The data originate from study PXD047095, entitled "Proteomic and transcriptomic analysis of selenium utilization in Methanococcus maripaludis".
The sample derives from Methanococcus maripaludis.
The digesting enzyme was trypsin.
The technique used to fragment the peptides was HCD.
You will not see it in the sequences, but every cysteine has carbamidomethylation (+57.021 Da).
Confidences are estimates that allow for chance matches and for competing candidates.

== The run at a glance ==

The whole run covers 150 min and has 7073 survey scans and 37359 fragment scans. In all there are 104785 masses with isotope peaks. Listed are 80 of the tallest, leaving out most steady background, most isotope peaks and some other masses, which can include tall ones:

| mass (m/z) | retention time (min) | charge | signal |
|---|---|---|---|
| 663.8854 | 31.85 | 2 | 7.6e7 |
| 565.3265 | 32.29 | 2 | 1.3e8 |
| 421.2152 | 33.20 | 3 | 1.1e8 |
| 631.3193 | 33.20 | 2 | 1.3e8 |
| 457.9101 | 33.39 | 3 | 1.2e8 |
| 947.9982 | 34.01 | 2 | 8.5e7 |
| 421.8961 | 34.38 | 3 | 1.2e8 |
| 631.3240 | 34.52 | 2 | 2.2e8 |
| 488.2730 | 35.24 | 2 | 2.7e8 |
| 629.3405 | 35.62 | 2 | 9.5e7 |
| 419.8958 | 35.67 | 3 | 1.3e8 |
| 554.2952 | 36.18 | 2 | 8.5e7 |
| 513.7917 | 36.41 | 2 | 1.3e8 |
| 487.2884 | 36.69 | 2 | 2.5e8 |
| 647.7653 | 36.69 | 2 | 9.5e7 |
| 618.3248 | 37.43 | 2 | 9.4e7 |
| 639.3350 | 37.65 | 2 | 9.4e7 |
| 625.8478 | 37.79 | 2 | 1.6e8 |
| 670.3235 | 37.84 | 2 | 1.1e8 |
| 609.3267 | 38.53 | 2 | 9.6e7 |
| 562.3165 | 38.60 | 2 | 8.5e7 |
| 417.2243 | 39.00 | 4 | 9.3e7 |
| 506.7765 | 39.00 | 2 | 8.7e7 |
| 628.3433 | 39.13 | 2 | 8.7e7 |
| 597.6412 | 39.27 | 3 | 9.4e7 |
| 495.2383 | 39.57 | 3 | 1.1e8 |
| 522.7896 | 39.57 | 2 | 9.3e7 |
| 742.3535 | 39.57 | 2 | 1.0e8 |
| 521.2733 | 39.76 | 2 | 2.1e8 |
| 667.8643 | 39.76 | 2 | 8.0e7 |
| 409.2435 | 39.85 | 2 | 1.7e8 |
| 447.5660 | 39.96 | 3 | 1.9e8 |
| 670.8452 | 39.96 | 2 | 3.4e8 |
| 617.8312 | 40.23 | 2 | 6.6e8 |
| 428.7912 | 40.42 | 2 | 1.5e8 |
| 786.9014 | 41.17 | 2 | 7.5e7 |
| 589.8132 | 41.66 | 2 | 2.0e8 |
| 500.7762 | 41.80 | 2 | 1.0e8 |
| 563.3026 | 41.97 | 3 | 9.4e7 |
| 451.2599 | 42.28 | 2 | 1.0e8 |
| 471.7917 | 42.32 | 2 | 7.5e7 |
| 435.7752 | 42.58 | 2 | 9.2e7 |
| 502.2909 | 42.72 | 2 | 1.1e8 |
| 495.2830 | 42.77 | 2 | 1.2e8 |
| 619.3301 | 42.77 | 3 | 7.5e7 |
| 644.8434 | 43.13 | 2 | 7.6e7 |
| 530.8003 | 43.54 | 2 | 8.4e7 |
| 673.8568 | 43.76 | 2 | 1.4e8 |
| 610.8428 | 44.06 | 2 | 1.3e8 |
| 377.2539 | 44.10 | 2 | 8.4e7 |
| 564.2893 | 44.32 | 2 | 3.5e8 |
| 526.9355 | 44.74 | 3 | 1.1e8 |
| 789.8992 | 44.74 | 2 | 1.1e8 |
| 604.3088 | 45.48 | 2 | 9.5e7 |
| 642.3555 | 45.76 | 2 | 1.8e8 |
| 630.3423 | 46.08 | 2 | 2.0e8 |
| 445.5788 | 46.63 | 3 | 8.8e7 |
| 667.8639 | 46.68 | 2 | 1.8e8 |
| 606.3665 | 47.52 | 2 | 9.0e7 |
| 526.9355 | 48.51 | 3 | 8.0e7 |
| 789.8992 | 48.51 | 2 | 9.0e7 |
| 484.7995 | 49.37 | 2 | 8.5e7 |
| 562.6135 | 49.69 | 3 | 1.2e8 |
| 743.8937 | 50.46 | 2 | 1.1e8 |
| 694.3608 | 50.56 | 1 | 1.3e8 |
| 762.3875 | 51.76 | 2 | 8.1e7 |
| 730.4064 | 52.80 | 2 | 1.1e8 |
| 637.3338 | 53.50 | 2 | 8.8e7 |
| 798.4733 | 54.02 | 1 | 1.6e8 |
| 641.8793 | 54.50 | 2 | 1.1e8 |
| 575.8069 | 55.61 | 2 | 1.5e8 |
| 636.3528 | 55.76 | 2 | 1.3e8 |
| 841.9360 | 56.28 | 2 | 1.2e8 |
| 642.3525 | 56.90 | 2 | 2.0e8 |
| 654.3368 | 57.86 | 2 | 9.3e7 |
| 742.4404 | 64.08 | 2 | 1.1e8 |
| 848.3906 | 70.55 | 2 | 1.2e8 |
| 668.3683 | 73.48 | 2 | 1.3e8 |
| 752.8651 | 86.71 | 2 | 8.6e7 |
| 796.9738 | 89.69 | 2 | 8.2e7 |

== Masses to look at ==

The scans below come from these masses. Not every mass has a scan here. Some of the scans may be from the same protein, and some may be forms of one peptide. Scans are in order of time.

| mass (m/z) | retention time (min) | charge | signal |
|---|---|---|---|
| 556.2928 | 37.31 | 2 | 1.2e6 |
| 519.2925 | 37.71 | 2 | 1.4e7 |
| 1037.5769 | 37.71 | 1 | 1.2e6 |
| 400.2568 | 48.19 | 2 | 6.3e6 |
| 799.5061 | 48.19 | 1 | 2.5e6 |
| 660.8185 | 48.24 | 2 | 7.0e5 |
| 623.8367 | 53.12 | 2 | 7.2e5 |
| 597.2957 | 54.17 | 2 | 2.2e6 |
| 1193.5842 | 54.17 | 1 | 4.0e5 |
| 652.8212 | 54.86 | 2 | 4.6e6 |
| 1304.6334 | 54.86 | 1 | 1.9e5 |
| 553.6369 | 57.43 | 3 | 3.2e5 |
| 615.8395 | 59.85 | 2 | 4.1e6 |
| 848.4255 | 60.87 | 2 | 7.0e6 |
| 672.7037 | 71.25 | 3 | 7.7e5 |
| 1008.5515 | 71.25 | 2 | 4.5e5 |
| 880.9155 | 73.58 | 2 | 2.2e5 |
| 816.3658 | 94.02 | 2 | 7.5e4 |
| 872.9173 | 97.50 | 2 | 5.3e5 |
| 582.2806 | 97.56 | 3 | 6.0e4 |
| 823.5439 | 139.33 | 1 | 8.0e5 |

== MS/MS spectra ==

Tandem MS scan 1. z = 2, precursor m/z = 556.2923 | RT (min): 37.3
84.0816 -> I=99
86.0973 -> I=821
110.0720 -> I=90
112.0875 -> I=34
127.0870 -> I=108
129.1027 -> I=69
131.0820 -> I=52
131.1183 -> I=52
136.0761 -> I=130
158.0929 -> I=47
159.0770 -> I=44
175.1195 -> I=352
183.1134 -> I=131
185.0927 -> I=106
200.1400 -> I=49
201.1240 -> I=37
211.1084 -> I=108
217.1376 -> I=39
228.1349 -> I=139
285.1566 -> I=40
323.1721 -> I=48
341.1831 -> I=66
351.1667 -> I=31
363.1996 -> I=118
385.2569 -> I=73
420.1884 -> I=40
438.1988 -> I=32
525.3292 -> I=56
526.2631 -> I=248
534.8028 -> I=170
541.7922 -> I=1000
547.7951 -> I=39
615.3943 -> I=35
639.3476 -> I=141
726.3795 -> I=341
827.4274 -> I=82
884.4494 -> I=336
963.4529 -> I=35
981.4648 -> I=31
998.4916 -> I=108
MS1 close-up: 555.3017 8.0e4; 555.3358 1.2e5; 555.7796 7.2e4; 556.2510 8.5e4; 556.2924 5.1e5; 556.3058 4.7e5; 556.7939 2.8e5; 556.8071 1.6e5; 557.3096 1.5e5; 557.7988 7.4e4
Possible sequences:
1) LNGTSLYSTR (0.99)
Source protein: Arginine--tRNA ligase (argS, Q6LYG5)
Annotation:
y1 +R: 175.1195
y3 +ST: 363.1996
y4 +Y: 526.2631
y5 +L: 639.3476
y6 +S: 726.3795
y7 +T: 827.4274
y8 +G: 884.4494
y9 +N: 998.4916
b2 +LN: 228.1349
b3 +G: 285.1566
y1-NH3: 158.0929
y9-NH3: 981.4648
b2-NH3: 211.1084
a2: 200.1400
int(GT-CO): 131.0820
int(GT): 159.0770
int(SL-H2O): 183.1134
int(SL): 201.1240
imm. L/I: 86.0973
imm. R-NH3: 112.0875
imm. Y: 136.0761

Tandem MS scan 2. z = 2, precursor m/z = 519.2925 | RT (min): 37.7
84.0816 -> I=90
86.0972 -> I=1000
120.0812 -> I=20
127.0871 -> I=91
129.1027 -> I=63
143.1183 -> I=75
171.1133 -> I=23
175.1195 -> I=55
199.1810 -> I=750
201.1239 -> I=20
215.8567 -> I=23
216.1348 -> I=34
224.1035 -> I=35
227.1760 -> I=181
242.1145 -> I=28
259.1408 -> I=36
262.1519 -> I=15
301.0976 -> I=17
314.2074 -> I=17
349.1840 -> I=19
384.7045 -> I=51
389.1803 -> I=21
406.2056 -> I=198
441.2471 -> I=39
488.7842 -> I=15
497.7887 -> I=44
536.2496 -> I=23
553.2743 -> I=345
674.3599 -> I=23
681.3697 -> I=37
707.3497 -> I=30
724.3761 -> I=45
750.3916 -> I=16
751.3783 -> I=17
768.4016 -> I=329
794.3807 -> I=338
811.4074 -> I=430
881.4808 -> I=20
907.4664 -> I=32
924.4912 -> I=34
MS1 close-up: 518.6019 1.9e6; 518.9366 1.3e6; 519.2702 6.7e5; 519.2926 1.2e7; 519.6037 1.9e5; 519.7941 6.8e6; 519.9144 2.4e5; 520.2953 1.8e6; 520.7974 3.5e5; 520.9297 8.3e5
Possible sequences:
1) IISK[+43.0058]FGSSR (0.90)
Source protein: Isocitrate/isopropylmalate dehydrogenase family protein (H0S71_00930, A0A7J9NSR2)
Annotation:
y1 +R: 175.1195
y2 +S: 262.1519
y3 +S: 349.1840
y4 +G: 406.2056
y5 +F: 553.2743
y6 +K[+43.0058]: 724.3761
y7 +S: 811.4074
y8 +I: 924.4912
b2 +II: 227.1760
b3 +S: 314.2074
y4-NH3: 389.1803
y5-NH3: 536.2496
y6-NH3: 707.3497
y7-NH3: 794.3807
y8-NH3: 907.4664
a2: 199.1810
int(IS): 201.1239
int(SK[+43.0058]): 259.1408
imm. L/I: 86.0972
imm. F: 120.0812

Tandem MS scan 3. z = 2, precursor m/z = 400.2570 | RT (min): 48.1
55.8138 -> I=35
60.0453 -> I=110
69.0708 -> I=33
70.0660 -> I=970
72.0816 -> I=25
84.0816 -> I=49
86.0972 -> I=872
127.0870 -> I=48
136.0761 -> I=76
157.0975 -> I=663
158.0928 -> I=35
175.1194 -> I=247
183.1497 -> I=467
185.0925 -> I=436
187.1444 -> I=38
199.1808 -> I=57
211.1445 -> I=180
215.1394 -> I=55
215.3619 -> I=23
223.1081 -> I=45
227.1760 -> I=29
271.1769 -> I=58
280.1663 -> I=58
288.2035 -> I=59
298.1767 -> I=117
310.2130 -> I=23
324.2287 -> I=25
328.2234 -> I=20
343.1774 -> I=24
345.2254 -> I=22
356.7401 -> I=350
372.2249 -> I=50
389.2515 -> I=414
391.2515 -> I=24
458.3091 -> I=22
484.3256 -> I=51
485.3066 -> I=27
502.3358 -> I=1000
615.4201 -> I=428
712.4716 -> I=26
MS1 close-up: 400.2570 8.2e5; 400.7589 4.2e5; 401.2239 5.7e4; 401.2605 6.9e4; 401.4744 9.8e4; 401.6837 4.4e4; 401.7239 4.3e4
Possible sequences:
1) SPILTLR (0.99)
Source protein: Isocitrate/isopropylmalate dehydrogenase family protein (H0S71_00930, A0A7J9NSR2)
Annotation:
y1 +R: 175.1194
y2 +L: 288.2035
y3 +T: 389.2515
y4 +L: 502.3358
y5 +I: 615.4201
y6 +P: 712.4716
y6 2+: 356.7401
b2 +SP: 185.0925
b3 +I: 298.1767
y1-NH3: 158.0928
y2-NH3: 271.1769
y3-NH3: 372.2249
y4-H2O: 484.3256
y4-NH3: 485.3066
b3-H2O: 280.1663
a1: 60.0453
a2: 157.0975
prec-H2O 2+: 391.2515
int(PI-CO): 183.1497
int(LT-CO): 187.1444
int(IL-CO): 199.1808
int(PI): 211.1445
int(LT): 215.1394
int(IL): 227.1760
int(ILT-H2O): 310.2130
int(PIL): 324.2287
int(ILT): 328.2234
imm. P: 70.0660
imm. L/I: 86.0972

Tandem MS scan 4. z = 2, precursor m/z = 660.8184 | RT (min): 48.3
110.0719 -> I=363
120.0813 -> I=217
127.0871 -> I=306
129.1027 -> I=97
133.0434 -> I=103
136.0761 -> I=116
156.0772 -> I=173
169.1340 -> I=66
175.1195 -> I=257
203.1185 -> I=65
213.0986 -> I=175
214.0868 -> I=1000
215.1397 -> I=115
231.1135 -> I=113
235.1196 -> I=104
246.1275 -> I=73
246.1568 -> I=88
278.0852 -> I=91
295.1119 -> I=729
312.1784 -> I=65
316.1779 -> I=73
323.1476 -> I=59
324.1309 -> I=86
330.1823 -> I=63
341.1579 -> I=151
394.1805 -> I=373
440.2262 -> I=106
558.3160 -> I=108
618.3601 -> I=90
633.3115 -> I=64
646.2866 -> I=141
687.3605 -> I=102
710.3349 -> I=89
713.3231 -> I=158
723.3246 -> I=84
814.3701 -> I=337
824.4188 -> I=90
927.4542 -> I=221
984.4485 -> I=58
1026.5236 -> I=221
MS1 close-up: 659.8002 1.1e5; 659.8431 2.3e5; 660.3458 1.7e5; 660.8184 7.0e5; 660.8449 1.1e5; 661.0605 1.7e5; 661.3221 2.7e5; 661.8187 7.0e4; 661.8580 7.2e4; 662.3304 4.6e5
Possible sequences:
1) FM[+15.9949]VITGSEVQGH (0.99)
Source protein: Tetrahydromethanopterin S-methyltransferase subunit A (mtrA, Q6LWZ0)
Annotation:
y1 +H: 156.0772
y2 +G: 213.0986
y3 +Q: 341.1579
y4 +V: 440.2262
y7 +GSE: 713.3231
y8 +T: 814.3701
y9 +I: 927.4542
y10 +V: 1026.5236
b2 +FM[+15.9949]: 295.1119
b3 +V: 394.1805
y3-H2O: 323.1476
y3-NH3: 324.1309
b2-CH4SO: 231.1135
b3-CH4SO: 330.1823
int(IT): 215.1397
imm. H: 110.0719
imm. F: 120.0813

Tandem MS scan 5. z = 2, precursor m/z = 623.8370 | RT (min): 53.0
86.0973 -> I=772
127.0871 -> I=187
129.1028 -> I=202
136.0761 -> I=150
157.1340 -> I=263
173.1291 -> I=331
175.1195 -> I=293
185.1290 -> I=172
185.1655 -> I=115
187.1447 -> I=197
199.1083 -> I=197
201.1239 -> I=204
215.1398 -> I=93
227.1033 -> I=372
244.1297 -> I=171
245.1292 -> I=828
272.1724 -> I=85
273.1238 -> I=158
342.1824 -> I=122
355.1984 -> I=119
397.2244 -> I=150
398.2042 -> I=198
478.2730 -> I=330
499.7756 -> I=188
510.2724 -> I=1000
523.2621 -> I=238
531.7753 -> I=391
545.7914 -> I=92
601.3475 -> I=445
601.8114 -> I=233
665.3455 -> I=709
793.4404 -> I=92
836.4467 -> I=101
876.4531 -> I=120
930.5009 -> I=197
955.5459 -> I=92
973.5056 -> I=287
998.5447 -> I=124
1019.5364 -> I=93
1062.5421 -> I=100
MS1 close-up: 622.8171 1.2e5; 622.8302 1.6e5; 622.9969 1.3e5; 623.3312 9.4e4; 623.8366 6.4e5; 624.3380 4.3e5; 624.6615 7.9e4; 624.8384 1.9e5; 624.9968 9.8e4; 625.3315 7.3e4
Possible sequences:
1) [+43.0058]-IAPEKPM[+15.9949]VFR (0.25)
2) IAPEK[+43.0058]PM[+15.9949]VFR (0.10)
3) anything else (0.65)
Source protein: Arginine--tRNA ligase (argS, Q6LYG5), if the peptide is right
Annotation, taking the likeliest candidate:
y1 +R: 175.1195
y5: 665.3455
y6 +K: 793.4404
y6 2+: 397.2244
y8 +PE: 1019.5364
y8 2+: 510.2724
y9 2+ +A: 545.7914
y5-CH4SO: 601.3475
y8-CH4SO 2+: 478.2730
a1: 129.1028
int(PEK): 355.1984
imm. L/I: 86.0973

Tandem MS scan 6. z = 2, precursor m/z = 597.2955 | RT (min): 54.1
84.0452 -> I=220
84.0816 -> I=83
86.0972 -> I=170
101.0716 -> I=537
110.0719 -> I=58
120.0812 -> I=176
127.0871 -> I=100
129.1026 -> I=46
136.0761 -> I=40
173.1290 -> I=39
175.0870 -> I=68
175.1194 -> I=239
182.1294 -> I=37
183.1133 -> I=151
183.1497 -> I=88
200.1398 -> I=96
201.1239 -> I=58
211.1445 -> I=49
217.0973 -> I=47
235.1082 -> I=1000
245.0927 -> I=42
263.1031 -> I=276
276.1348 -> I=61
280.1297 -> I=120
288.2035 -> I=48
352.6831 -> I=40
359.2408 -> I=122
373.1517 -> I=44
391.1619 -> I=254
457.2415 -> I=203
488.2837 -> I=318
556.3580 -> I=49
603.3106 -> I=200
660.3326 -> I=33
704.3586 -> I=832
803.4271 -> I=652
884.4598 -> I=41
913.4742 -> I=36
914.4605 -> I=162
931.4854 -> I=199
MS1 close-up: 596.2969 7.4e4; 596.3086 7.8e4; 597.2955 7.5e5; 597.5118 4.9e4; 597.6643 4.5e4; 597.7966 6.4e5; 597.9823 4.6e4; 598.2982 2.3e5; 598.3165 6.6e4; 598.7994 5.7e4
Possible sequences:
1) DFQVTDEALR (0.99)
Source protein: Adenylate cyclase class 2 (cyaB, A0A7J9NND4)
Annotation:
y1 +R: 175.1194
y2 +L: 288.2035
y3 +A: 359.2408
y4 +E: 488.2837
y5 +D: 603.3106
y6 +T: 704.3586
y6 2+: 352.6831
y7 +V: 803.4271
y8 +Q: 931.4854
b2 +DF: 263.1031
b3 +Q: 391.1619
y8-H2O: 913.4742
y8-NH3: 914.4605
y8-H2O 2+: 457.2415
b2-H2O: 245.0927
b3-H2O: 373.1517
a2: 235.1082
int(VT-CO): 173.1290
int(VT-H2O): 183.1133
int(VT): 201.1239
int(FQ): 276.1348
imm. E-H2O: 84.0452
imm. L/I: 86.0972
imm. Q: 101.0716
imm. F: 120.0812

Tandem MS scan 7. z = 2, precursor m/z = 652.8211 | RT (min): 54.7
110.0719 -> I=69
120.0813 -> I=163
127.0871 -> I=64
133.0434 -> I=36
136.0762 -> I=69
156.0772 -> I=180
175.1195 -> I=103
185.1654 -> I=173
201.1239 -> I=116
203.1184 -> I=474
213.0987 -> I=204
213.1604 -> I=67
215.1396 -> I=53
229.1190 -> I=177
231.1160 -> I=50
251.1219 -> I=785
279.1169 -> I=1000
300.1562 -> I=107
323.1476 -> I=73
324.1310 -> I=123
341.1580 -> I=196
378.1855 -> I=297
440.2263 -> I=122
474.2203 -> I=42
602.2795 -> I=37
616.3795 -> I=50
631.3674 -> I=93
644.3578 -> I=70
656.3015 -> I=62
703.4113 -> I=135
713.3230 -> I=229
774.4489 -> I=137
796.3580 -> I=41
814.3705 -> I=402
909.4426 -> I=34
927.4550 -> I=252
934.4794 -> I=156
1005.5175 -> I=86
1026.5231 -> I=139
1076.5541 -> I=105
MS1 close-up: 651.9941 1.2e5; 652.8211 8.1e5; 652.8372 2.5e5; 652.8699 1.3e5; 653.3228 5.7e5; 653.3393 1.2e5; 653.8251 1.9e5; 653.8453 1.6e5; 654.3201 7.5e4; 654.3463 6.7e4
Relative to scan 4, the neutral mass is about 15.99 Da lighter. The peaks in common include that scan's y1, y2, y3, y4, y7, y8, y9 and y10. Moved by the same mass: scan 4's b2 to 279.1169, b3 to 378.1855.
Possible sequences:
1) FMVITGSEVQGH (0.99)
Source protein: Tetrahydromethanopterin S-methyltransferase subunit A (mtrA, Q6LWZ0)
Annotation:
y1 +H: 156.0772
y2 +G: 213.0987
y3 +Q: 341.1580
y4 +V: 440.2263
y6 +SE: 656.3015
y7 +G: 713.3230
y8 +T: 814.3705
y9 +I: 927.4550
y10 +V: 1026.5231
b2 +FM: 279.1169
b3 +V: 378.1855
y3-H2O: 323.1476
y3-NH3: 324.1310
y8-H2O: 796.3580
y9-H2O: 909.4426
a2: 251.1219
int(VI-CO): 185.1654
int(EV-CO): 201.1239
int(VI): 213.1604
int(IT): 215.1396
int(EV): 229.1190
int(MV): 231.1160
imm. H: 110.0719
imm. F: 120.0813

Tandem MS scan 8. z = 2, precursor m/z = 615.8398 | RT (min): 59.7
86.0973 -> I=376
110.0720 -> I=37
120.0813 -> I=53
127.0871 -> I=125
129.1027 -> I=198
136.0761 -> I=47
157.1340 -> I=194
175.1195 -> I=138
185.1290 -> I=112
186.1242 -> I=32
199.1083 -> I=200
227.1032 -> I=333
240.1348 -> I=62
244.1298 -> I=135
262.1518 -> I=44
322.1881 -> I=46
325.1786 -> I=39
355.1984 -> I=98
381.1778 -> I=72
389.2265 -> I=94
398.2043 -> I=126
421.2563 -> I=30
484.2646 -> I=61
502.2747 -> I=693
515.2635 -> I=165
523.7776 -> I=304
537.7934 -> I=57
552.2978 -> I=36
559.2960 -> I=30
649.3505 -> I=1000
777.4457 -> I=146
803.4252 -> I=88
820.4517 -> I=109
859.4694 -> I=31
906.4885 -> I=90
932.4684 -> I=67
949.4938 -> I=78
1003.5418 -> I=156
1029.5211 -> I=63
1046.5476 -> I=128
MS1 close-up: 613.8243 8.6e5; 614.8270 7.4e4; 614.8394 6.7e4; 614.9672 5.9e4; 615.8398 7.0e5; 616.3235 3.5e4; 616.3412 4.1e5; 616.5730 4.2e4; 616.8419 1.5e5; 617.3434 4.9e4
Possible sequences:
1) IAPEK[+43.0058]PMVFR (0.70)
2) anything else (0.30)
Source protein: Arginine--tRNA ligase (argS, Q6LYG5), if the peptide is right
Annotation:
y1 +R: 175.1195
y2 +F: 322.1881
y3 +V: 421.2563
y4 +M: 552.2978
y5 +P: 649.3505
y5 2+: 325.1786
y6 +K[+43.0058]: 820.4517
y7 +E: 949.4938
y8 +P: 1046.5476
y8 2+: 523.7776
y9 2+ +A: 559.2960
b2 +IA: 185.1290
y6-NH3: 803.4252
y7-NH3: 932.4684
y8-NH3: 1029.5211
y8-NH3 2+: 515.2635
a2: 157.1340
int(PE-CO): 199.1083
int(PE): 227.1032
int(PEK[+43.0058]): 398.2043
imm. L/I: 86.0973
imm. F: 120.0813

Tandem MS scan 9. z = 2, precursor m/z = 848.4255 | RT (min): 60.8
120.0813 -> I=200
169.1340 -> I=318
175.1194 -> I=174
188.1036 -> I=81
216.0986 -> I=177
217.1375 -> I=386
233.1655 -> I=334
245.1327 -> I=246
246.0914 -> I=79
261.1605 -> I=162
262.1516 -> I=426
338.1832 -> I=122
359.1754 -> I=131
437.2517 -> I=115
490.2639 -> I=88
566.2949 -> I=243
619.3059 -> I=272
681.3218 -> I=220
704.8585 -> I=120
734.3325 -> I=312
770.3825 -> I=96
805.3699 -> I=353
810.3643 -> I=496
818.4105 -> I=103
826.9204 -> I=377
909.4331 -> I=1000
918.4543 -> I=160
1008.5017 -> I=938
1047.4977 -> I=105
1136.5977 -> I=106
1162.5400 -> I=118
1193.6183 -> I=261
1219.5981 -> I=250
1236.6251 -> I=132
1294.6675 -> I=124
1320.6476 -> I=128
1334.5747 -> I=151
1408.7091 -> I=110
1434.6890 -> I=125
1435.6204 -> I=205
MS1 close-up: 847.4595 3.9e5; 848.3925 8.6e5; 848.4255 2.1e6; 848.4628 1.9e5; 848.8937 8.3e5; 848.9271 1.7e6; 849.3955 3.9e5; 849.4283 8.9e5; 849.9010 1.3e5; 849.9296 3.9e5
Possible sequences: no confident match

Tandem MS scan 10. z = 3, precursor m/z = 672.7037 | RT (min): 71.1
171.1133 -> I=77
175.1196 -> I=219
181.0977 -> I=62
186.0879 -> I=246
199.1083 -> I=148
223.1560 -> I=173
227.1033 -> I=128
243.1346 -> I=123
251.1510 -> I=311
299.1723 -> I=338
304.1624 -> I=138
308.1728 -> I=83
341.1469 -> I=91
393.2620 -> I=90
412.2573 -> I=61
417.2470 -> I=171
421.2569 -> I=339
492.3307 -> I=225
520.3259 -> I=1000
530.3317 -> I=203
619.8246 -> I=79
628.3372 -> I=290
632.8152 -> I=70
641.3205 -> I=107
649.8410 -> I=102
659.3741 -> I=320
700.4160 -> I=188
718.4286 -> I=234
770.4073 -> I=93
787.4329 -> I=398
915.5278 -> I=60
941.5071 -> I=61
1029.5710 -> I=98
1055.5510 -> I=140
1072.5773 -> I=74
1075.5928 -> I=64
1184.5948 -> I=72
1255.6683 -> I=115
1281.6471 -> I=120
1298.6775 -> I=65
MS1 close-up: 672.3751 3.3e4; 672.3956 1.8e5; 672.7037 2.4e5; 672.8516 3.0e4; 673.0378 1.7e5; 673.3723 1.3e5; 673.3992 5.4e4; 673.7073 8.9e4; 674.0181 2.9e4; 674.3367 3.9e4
Possible sequences:
1) HLGLVPTPENK[+43.0058]QELLER (0.90)
Source protein: Cobyrinate a,c-diamide synthase (cbiA, A0A8T4H4F7)
Annotation:
y1 +R: 175.1196
y2 +E: 304.1624
y3 +L: 417.2470
y4 +L: 530.3317
y5 +E: 659.3741
y6 +Q: 787.4329
y8 +NK[+43.0058]: 1072.5773
y10 +PE: 1298.6775
y10 2+: 649.8410
b2 +HL: 251.1510
b3 +G: 308.1728
b4 +L: 421.2569
b5 +V: 520.3259
b7 +PT: 718.4286
y6-NH3: 770.4073
y7-NH3: 941.5071
y8-NH3: 1055.5510
y9-NH3: 1184.5948
y10-NH3: 1281.6471
b7-H2O: 700.4160
a2: 223.1560
a4: 393.2620
a5: 492.3307
int(LG): 171.1133
int(PT-H2O): 181.0977
int(PT): 199.1083
int(PE): 227.1033
int(EL): 243.1346
int(PEN): 341.1469

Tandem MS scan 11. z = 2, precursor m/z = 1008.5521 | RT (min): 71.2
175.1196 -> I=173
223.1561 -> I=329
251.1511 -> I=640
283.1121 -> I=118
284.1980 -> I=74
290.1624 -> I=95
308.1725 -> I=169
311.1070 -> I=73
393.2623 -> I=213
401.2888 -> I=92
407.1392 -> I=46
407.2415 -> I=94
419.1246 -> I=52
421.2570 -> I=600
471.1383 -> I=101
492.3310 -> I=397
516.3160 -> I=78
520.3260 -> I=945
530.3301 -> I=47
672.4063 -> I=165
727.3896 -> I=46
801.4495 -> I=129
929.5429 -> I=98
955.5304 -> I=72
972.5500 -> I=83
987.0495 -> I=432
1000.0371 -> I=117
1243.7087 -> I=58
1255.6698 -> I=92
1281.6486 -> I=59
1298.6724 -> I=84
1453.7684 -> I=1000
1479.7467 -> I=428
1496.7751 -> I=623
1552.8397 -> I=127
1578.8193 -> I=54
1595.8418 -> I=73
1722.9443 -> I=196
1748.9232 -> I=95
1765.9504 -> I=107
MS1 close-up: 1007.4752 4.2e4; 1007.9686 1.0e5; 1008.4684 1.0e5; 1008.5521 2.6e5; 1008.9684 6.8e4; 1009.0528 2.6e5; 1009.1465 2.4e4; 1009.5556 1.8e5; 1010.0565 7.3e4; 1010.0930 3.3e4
Possible sequences:
1) HLGLVPTPENK[+43.0058]QELLER (0.35)
2) anything else (0.65)
Source protein: Cobyrinate a,c-diamide synthase (cbiA, A0A8T4H4F7), if the peptide is right
Annotation:
y1 +R: 175.1196
y4 +LLE: 530.3301
y10: 1298.6724
y12 +PT: 1496.7751
y13 +V: 1595.8418
y15 +GL: 1765.9504
b2 +HL: 251.1511
b3 +G: 308.1725
b4 +L: 421.2570
b5 +V: 520.3260
y10-NH3: 1281.6486
y12-NH3: 1479.7467
y13-NH3: 1578.8193
y15-NH3: 1748.9232
b3-H2O: 290.1624
a2: 223.1561
a4: 393.2623
a5: 492.3310
prec-NH3 2+: 1000.0371
int(LGL): 284.1980

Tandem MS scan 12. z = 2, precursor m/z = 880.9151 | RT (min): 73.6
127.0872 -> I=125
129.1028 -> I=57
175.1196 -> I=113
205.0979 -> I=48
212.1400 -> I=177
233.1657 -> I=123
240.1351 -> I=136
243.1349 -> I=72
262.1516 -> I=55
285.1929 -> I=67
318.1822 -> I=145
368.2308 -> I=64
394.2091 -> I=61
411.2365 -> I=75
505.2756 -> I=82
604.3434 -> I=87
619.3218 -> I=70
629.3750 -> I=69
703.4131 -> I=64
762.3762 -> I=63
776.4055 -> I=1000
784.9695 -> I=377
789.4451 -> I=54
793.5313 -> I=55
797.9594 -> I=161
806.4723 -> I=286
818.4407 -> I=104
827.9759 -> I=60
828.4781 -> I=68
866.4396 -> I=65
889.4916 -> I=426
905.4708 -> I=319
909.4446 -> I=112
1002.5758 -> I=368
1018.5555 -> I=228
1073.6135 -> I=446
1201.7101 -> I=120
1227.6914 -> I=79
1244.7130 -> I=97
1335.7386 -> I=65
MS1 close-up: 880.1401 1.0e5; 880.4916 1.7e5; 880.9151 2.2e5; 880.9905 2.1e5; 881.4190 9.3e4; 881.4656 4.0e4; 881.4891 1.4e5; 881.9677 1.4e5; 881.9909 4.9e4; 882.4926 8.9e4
Possible sequences:
1) FISM[+15.9949]DELFEEAK[+43.0058]SR (0.30)
2) anything else (0.70)
Source protein: Arginine--tRNA ligase (argS, Q6LYG5), if the peptide is right
Annotation:
y1 +R: 175.1196
y2 +S: 262.1516
y6: 762.3762
y7 +F: 909.4446
a2: 233.1657

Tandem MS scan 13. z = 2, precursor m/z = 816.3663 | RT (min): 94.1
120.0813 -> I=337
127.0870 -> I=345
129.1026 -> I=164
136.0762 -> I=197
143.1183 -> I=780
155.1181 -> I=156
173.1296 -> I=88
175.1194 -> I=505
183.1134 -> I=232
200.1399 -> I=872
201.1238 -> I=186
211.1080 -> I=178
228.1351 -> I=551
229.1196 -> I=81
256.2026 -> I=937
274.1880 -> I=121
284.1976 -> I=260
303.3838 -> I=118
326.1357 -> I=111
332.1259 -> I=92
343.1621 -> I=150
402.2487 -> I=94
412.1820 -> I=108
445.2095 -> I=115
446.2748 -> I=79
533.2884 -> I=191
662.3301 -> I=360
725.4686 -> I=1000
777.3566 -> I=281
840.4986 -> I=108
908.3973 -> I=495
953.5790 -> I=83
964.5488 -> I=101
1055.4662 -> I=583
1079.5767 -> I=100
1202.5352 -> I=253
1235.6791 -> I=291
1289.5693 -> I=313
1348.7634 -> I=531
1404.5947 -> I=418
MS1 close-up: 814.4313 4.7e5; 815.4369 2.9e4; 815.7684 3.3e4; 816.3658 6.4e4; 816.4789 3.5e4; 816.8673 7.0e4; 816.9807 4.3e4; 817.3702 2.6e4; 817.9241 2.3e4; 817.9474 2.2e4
Possible sequences:
1) NLDSFFMDEMQVR (0.99)
Source protein: Cobyrinate a,c-diamide synthase (cbiA, A0A8T4H4F7)
Annotation:
y1 +R: 175.1194
y2 +V: 274.1880
y3 +Q: 402.2487
y4 +M: 533.2884
y5 +E: 662.3301
y6 +D: 777.3566
y7 +M: 908.3973
y8 +F: 1055.4662
y9 +F: 1202.5352
y10 +S: 1289.5693
y11 +D: 1404.5947
b2 +NL: 228.1351
b3 +D: 343.1621
b2-NH3: 211.1080
b3-NH3: 326.1357
b4-H2O: 412.1820
a2: 200.1399
int(LD-CO): 201.1238
int(LD): 229.1196
imm. F: 120.0813

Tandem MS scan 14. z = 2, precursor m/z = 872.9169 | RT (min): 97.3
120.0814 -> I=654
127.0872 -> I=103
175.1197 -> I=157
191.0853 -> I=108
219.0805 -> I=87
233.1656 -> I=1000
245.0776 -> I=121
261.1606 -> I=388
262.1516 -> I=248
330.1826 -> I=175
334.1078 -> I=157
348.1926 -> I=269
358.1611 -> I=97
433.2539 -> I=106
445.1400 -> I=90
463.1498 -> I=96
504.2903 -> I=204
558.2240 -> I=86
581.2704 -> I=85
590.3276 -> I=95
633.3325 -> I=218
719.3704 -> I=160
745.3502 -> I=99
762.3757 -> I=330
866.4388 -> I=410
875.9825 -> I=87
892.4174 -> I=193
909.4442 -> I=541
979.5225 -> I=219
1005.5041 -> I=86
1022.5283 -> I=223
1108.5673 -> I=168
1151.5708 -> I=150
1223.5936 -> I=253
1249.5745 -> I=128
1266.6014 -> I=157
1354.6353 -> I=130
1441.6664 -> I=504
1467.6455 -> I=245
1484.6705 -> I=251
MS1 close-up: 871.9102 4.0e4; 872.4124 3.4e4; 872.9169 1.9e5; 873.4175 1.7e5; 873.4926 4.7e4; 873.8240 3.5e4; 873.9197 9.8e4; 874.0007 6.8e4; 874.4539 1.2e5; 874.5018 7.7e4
Possible sequences:
1) FISMDELFEEAK[+43.0058]SR (0.90)
Source protein: Arginine--tRNA ligase (argS, Q6LYG5)
Annotation:
y1 +R: 175.1197
y2 +S: 262.1516
y3 +K[+43.0058]: 433.2539
y4 +A: 504.2903
y5 +E: 633.3325
y6 +E: 762.3757
y7 +F: 909.4442
y8 +L: 1022.5283
y9 +E: 1151.5708
y10 +D: 1266.6014
y12 +SM: 1484.6705
b2 +FI: 261.1606
b3 +S: 348.1926
y6-NH3: 745.3502
y7-NH3: 892.4174
y8-NH3: 1005.5041
y10-NH3: 1249.5745
y12-NH3: 1467.6455
b3-H2O: 330.1826
a2: 233.1656
int(SM-CO): 191.0853
int(SM): 219.0805
int(DE): 245.0776
int(SMD): 334.1078
int(DEL): 358.1611
int(SMDE): 463.1498
imm. F: 120.0814

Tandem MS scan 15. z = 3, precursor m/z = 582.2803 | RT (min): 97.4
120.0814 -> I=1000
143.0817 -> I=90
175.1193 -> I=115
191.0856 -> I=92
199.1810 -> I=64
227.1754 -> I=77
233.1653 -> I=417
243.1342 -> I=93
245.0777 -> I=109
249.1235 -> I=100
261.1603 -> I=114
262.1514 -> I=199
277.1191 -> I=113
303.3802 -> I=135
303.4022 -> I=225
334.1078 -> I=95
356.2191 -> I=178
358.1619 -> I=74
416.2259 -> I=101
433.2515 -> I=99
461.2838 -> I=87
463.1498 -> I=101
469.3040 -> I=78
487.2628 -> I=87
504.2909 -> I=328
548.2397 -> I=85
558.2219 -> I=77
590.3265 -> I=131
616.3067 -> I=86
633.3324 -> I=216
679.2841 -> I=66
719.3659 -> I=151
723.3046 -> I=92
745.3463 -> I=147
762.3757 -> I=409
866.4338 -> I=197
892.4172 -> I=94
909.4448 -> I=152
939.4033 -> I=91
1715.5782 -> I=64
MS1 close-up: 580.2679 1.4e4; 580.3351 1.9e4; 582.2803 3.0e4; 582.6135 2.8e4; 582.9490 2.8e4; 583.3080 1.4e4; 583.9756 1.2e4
Same neutral mass as scan 14, at another charge and at about the same time. Shared peaks include that scan's b2, y1, y2, y3, y4, y5, y6 and y7.
Possible sequences:
1) FISMDELFEEAK[+43.0058]SR (0.90)
Source protein: Arginine--tRNA ligase (argS, Q6LYG5)
Annotation:
y1 +R: 175.1193
y2 +S: 262.1514
y3 +K[+43.0058]: 433.2515
y4 +A: 504.2909
y5 +E: 633.3324
y6 +E: 762.3757
y7 +F: 909.4448
b2 +FI: 261.1603
b6: 723.3046
y3-NH3: 416.2259
y4-NH3: 487.2628
y5-NH3: 616.3067
y6-NH3: 745.3463
y7-NH3: 892.4172
a2: 233.1653
int(EL): 243.1342
int(DE): 245.0777
int(FE-CO): 249.1235
int(FE): 277.1191
int(SMD): 334.1078
int(DEL): 358.1619
int(SMDE): 463.1498
imm. F: 120.0814

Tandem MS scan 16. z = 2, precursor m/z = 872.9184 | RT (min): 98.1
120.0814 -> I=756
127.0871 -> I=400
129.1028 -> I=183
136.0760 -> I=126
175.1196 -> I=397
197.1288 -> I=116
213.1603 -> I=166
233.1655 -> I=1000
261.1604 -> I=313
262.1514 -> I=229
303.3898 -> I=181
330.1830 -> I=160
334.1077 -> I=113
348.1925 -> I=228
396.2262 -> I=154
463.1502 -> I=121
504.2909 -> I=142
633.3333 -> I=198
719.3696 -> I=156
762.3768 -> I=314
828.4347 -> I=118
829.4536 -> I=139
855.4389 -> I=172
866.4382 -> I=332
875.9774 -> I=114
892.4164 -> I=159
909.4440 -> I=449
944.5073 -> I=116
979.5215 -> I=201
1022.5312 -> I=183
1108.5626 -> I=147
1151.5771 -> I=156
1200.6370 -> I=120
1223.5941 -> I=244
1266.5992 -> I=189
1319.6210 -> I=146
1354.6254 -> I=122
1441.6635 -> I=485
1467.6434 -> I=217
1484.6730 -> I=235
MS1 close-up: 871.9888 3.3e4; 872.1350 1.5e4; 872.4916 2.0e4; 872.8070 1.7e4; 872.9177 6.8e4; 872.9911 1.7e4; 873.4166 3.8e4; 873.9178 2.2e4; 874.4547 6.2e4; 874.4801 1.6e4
The same precursor as scan 14. Shared peaks include that scan's y4, y5, y6, y7, y8, y9, y10 and y12.
Possible sequences:
1) FISMDELFEEAK[+43.0058]SR (0.90)
Source protein: Arginine--tRNA ligase (argS, Q6LYG5)
Annotation:
y1 +R: 175.1196
y2 +S: 262.1514
y4 +AK[+43.0058]: 504.2909
y5 +E: 633.3333
y6 +E: 762.3768
y7 +F: 909.4440
y8 +L: 1022.5312
y9 +E: 1151.5771
y10 +D: 1266.5992
y12 +SM: 1484.6730
b2 +FI: 261.1604
b3 +S: 348.1925
y7-NH3: 892.4164
y12-NH3: 1467.6434
b3-H2O: 330.1830
a2: 233.1655
int(SMD): 334.1077
int(SMDE): 463.1502
imm. F: 120.0814

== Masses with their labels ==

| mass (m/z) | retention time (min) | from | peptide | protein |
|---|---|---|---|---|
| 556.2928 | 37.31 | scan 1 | LNGTSLYSTR | argS |
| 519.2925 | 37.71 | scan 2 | IISK[+43.0058]FGSSR | Isocitrate/isopropylmalate dehydrogenase family protein (A0A7J9NSR2) |
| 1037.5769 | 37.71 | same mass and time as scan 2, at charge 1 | IISK[+43.0058]FGSSR | Isocitrate/isopropylmalate dehydrogenase family protein (A0A7J9NSR2) |
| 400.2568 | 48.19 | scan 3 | SPILTLR | Isocitrate/isopropylmalate dehydrogenase family protein (A0A7J9NSR2) |
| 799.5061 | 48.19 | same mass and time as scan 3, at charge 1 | SPILTLR | Isocitrate/isopropylmalate dehydrogenase family protein (A0A7J9NSR2) |
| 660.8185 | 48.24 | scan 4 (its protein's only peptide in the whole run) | FM[+15.9949]VITGSEVQGH | mtrA (rests on one peptide) |
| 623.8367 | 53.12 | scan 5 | [+43.0058]-IAPEKPM[+15.9949]VFR (only a guess) | argS, if the peptide is right |
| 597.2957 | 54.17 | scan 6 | DFQVTDEALR | cyaB |
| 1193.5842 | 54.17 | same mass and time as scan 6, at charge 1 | DFQVTDEALR | cyaB |
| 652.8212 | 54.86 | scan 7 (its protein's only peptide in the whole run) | FMVITGSEVQGH | mtrA (rests on one peptide) |
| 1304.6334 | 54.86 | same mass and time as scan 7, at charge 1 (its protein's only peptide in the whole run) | FMVITGSEVQGH | mtrA (rests on one peptide) |
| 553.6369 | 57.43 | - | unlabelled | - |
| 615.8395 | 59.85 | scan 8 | IAPEK[+43.0058]PMVFR (uncertain) | argS, if the peptide is right |
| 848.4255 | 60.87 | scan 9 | unlabelled | - |
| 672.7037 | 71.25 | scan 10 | HLGLVPTPENK[+43.0058]QELLER | cbiA |
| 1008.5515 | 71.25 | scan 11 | HLGLVPTPENK[+43.0058]QELLER (only a guess) | cbiA, if the peptide is right |
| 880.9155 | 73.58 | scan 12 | FISM[+15.9949]DELFEEAK[+43.0058]SR (only a guess) | argS, if the peptide is right |
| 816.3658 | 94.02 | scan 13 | NLDSFFMDEMQVR | cbiA |
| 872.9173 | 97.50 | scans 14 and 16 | FISMDELFEEAK[+43.0058]SR | argS |
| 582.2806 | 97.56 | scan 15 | FISMDELFEEAK[+43.0058]SR | argS |
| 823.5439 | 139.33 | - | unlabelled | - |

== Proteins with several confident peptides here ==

- Scans 1, 14, 15 and 16: 2 peptides of Arginine--tRNA ligase (argS, Q6LYG5). These scans cover residues 305-314 and 378-391 of its 566 residues. Scans 5, 8 and 12 may belong here too.
- Scans 2 and 3: 2 peptides of Isocitrate/isopropylmalate dehydrogenase family protein (H0S71_00930, A0A7J9NSR2). These scans cover residues 86-92 and 141-149 of its 339 residues.
- Scans 10 and 13: 2 peptides of Cobyrinate a,c-diamide synthase (cbiA, A0A8T4H4F7). These scans cover residues 57-69 and 189-205 of its 447 residues. Scan 11 may belong here too.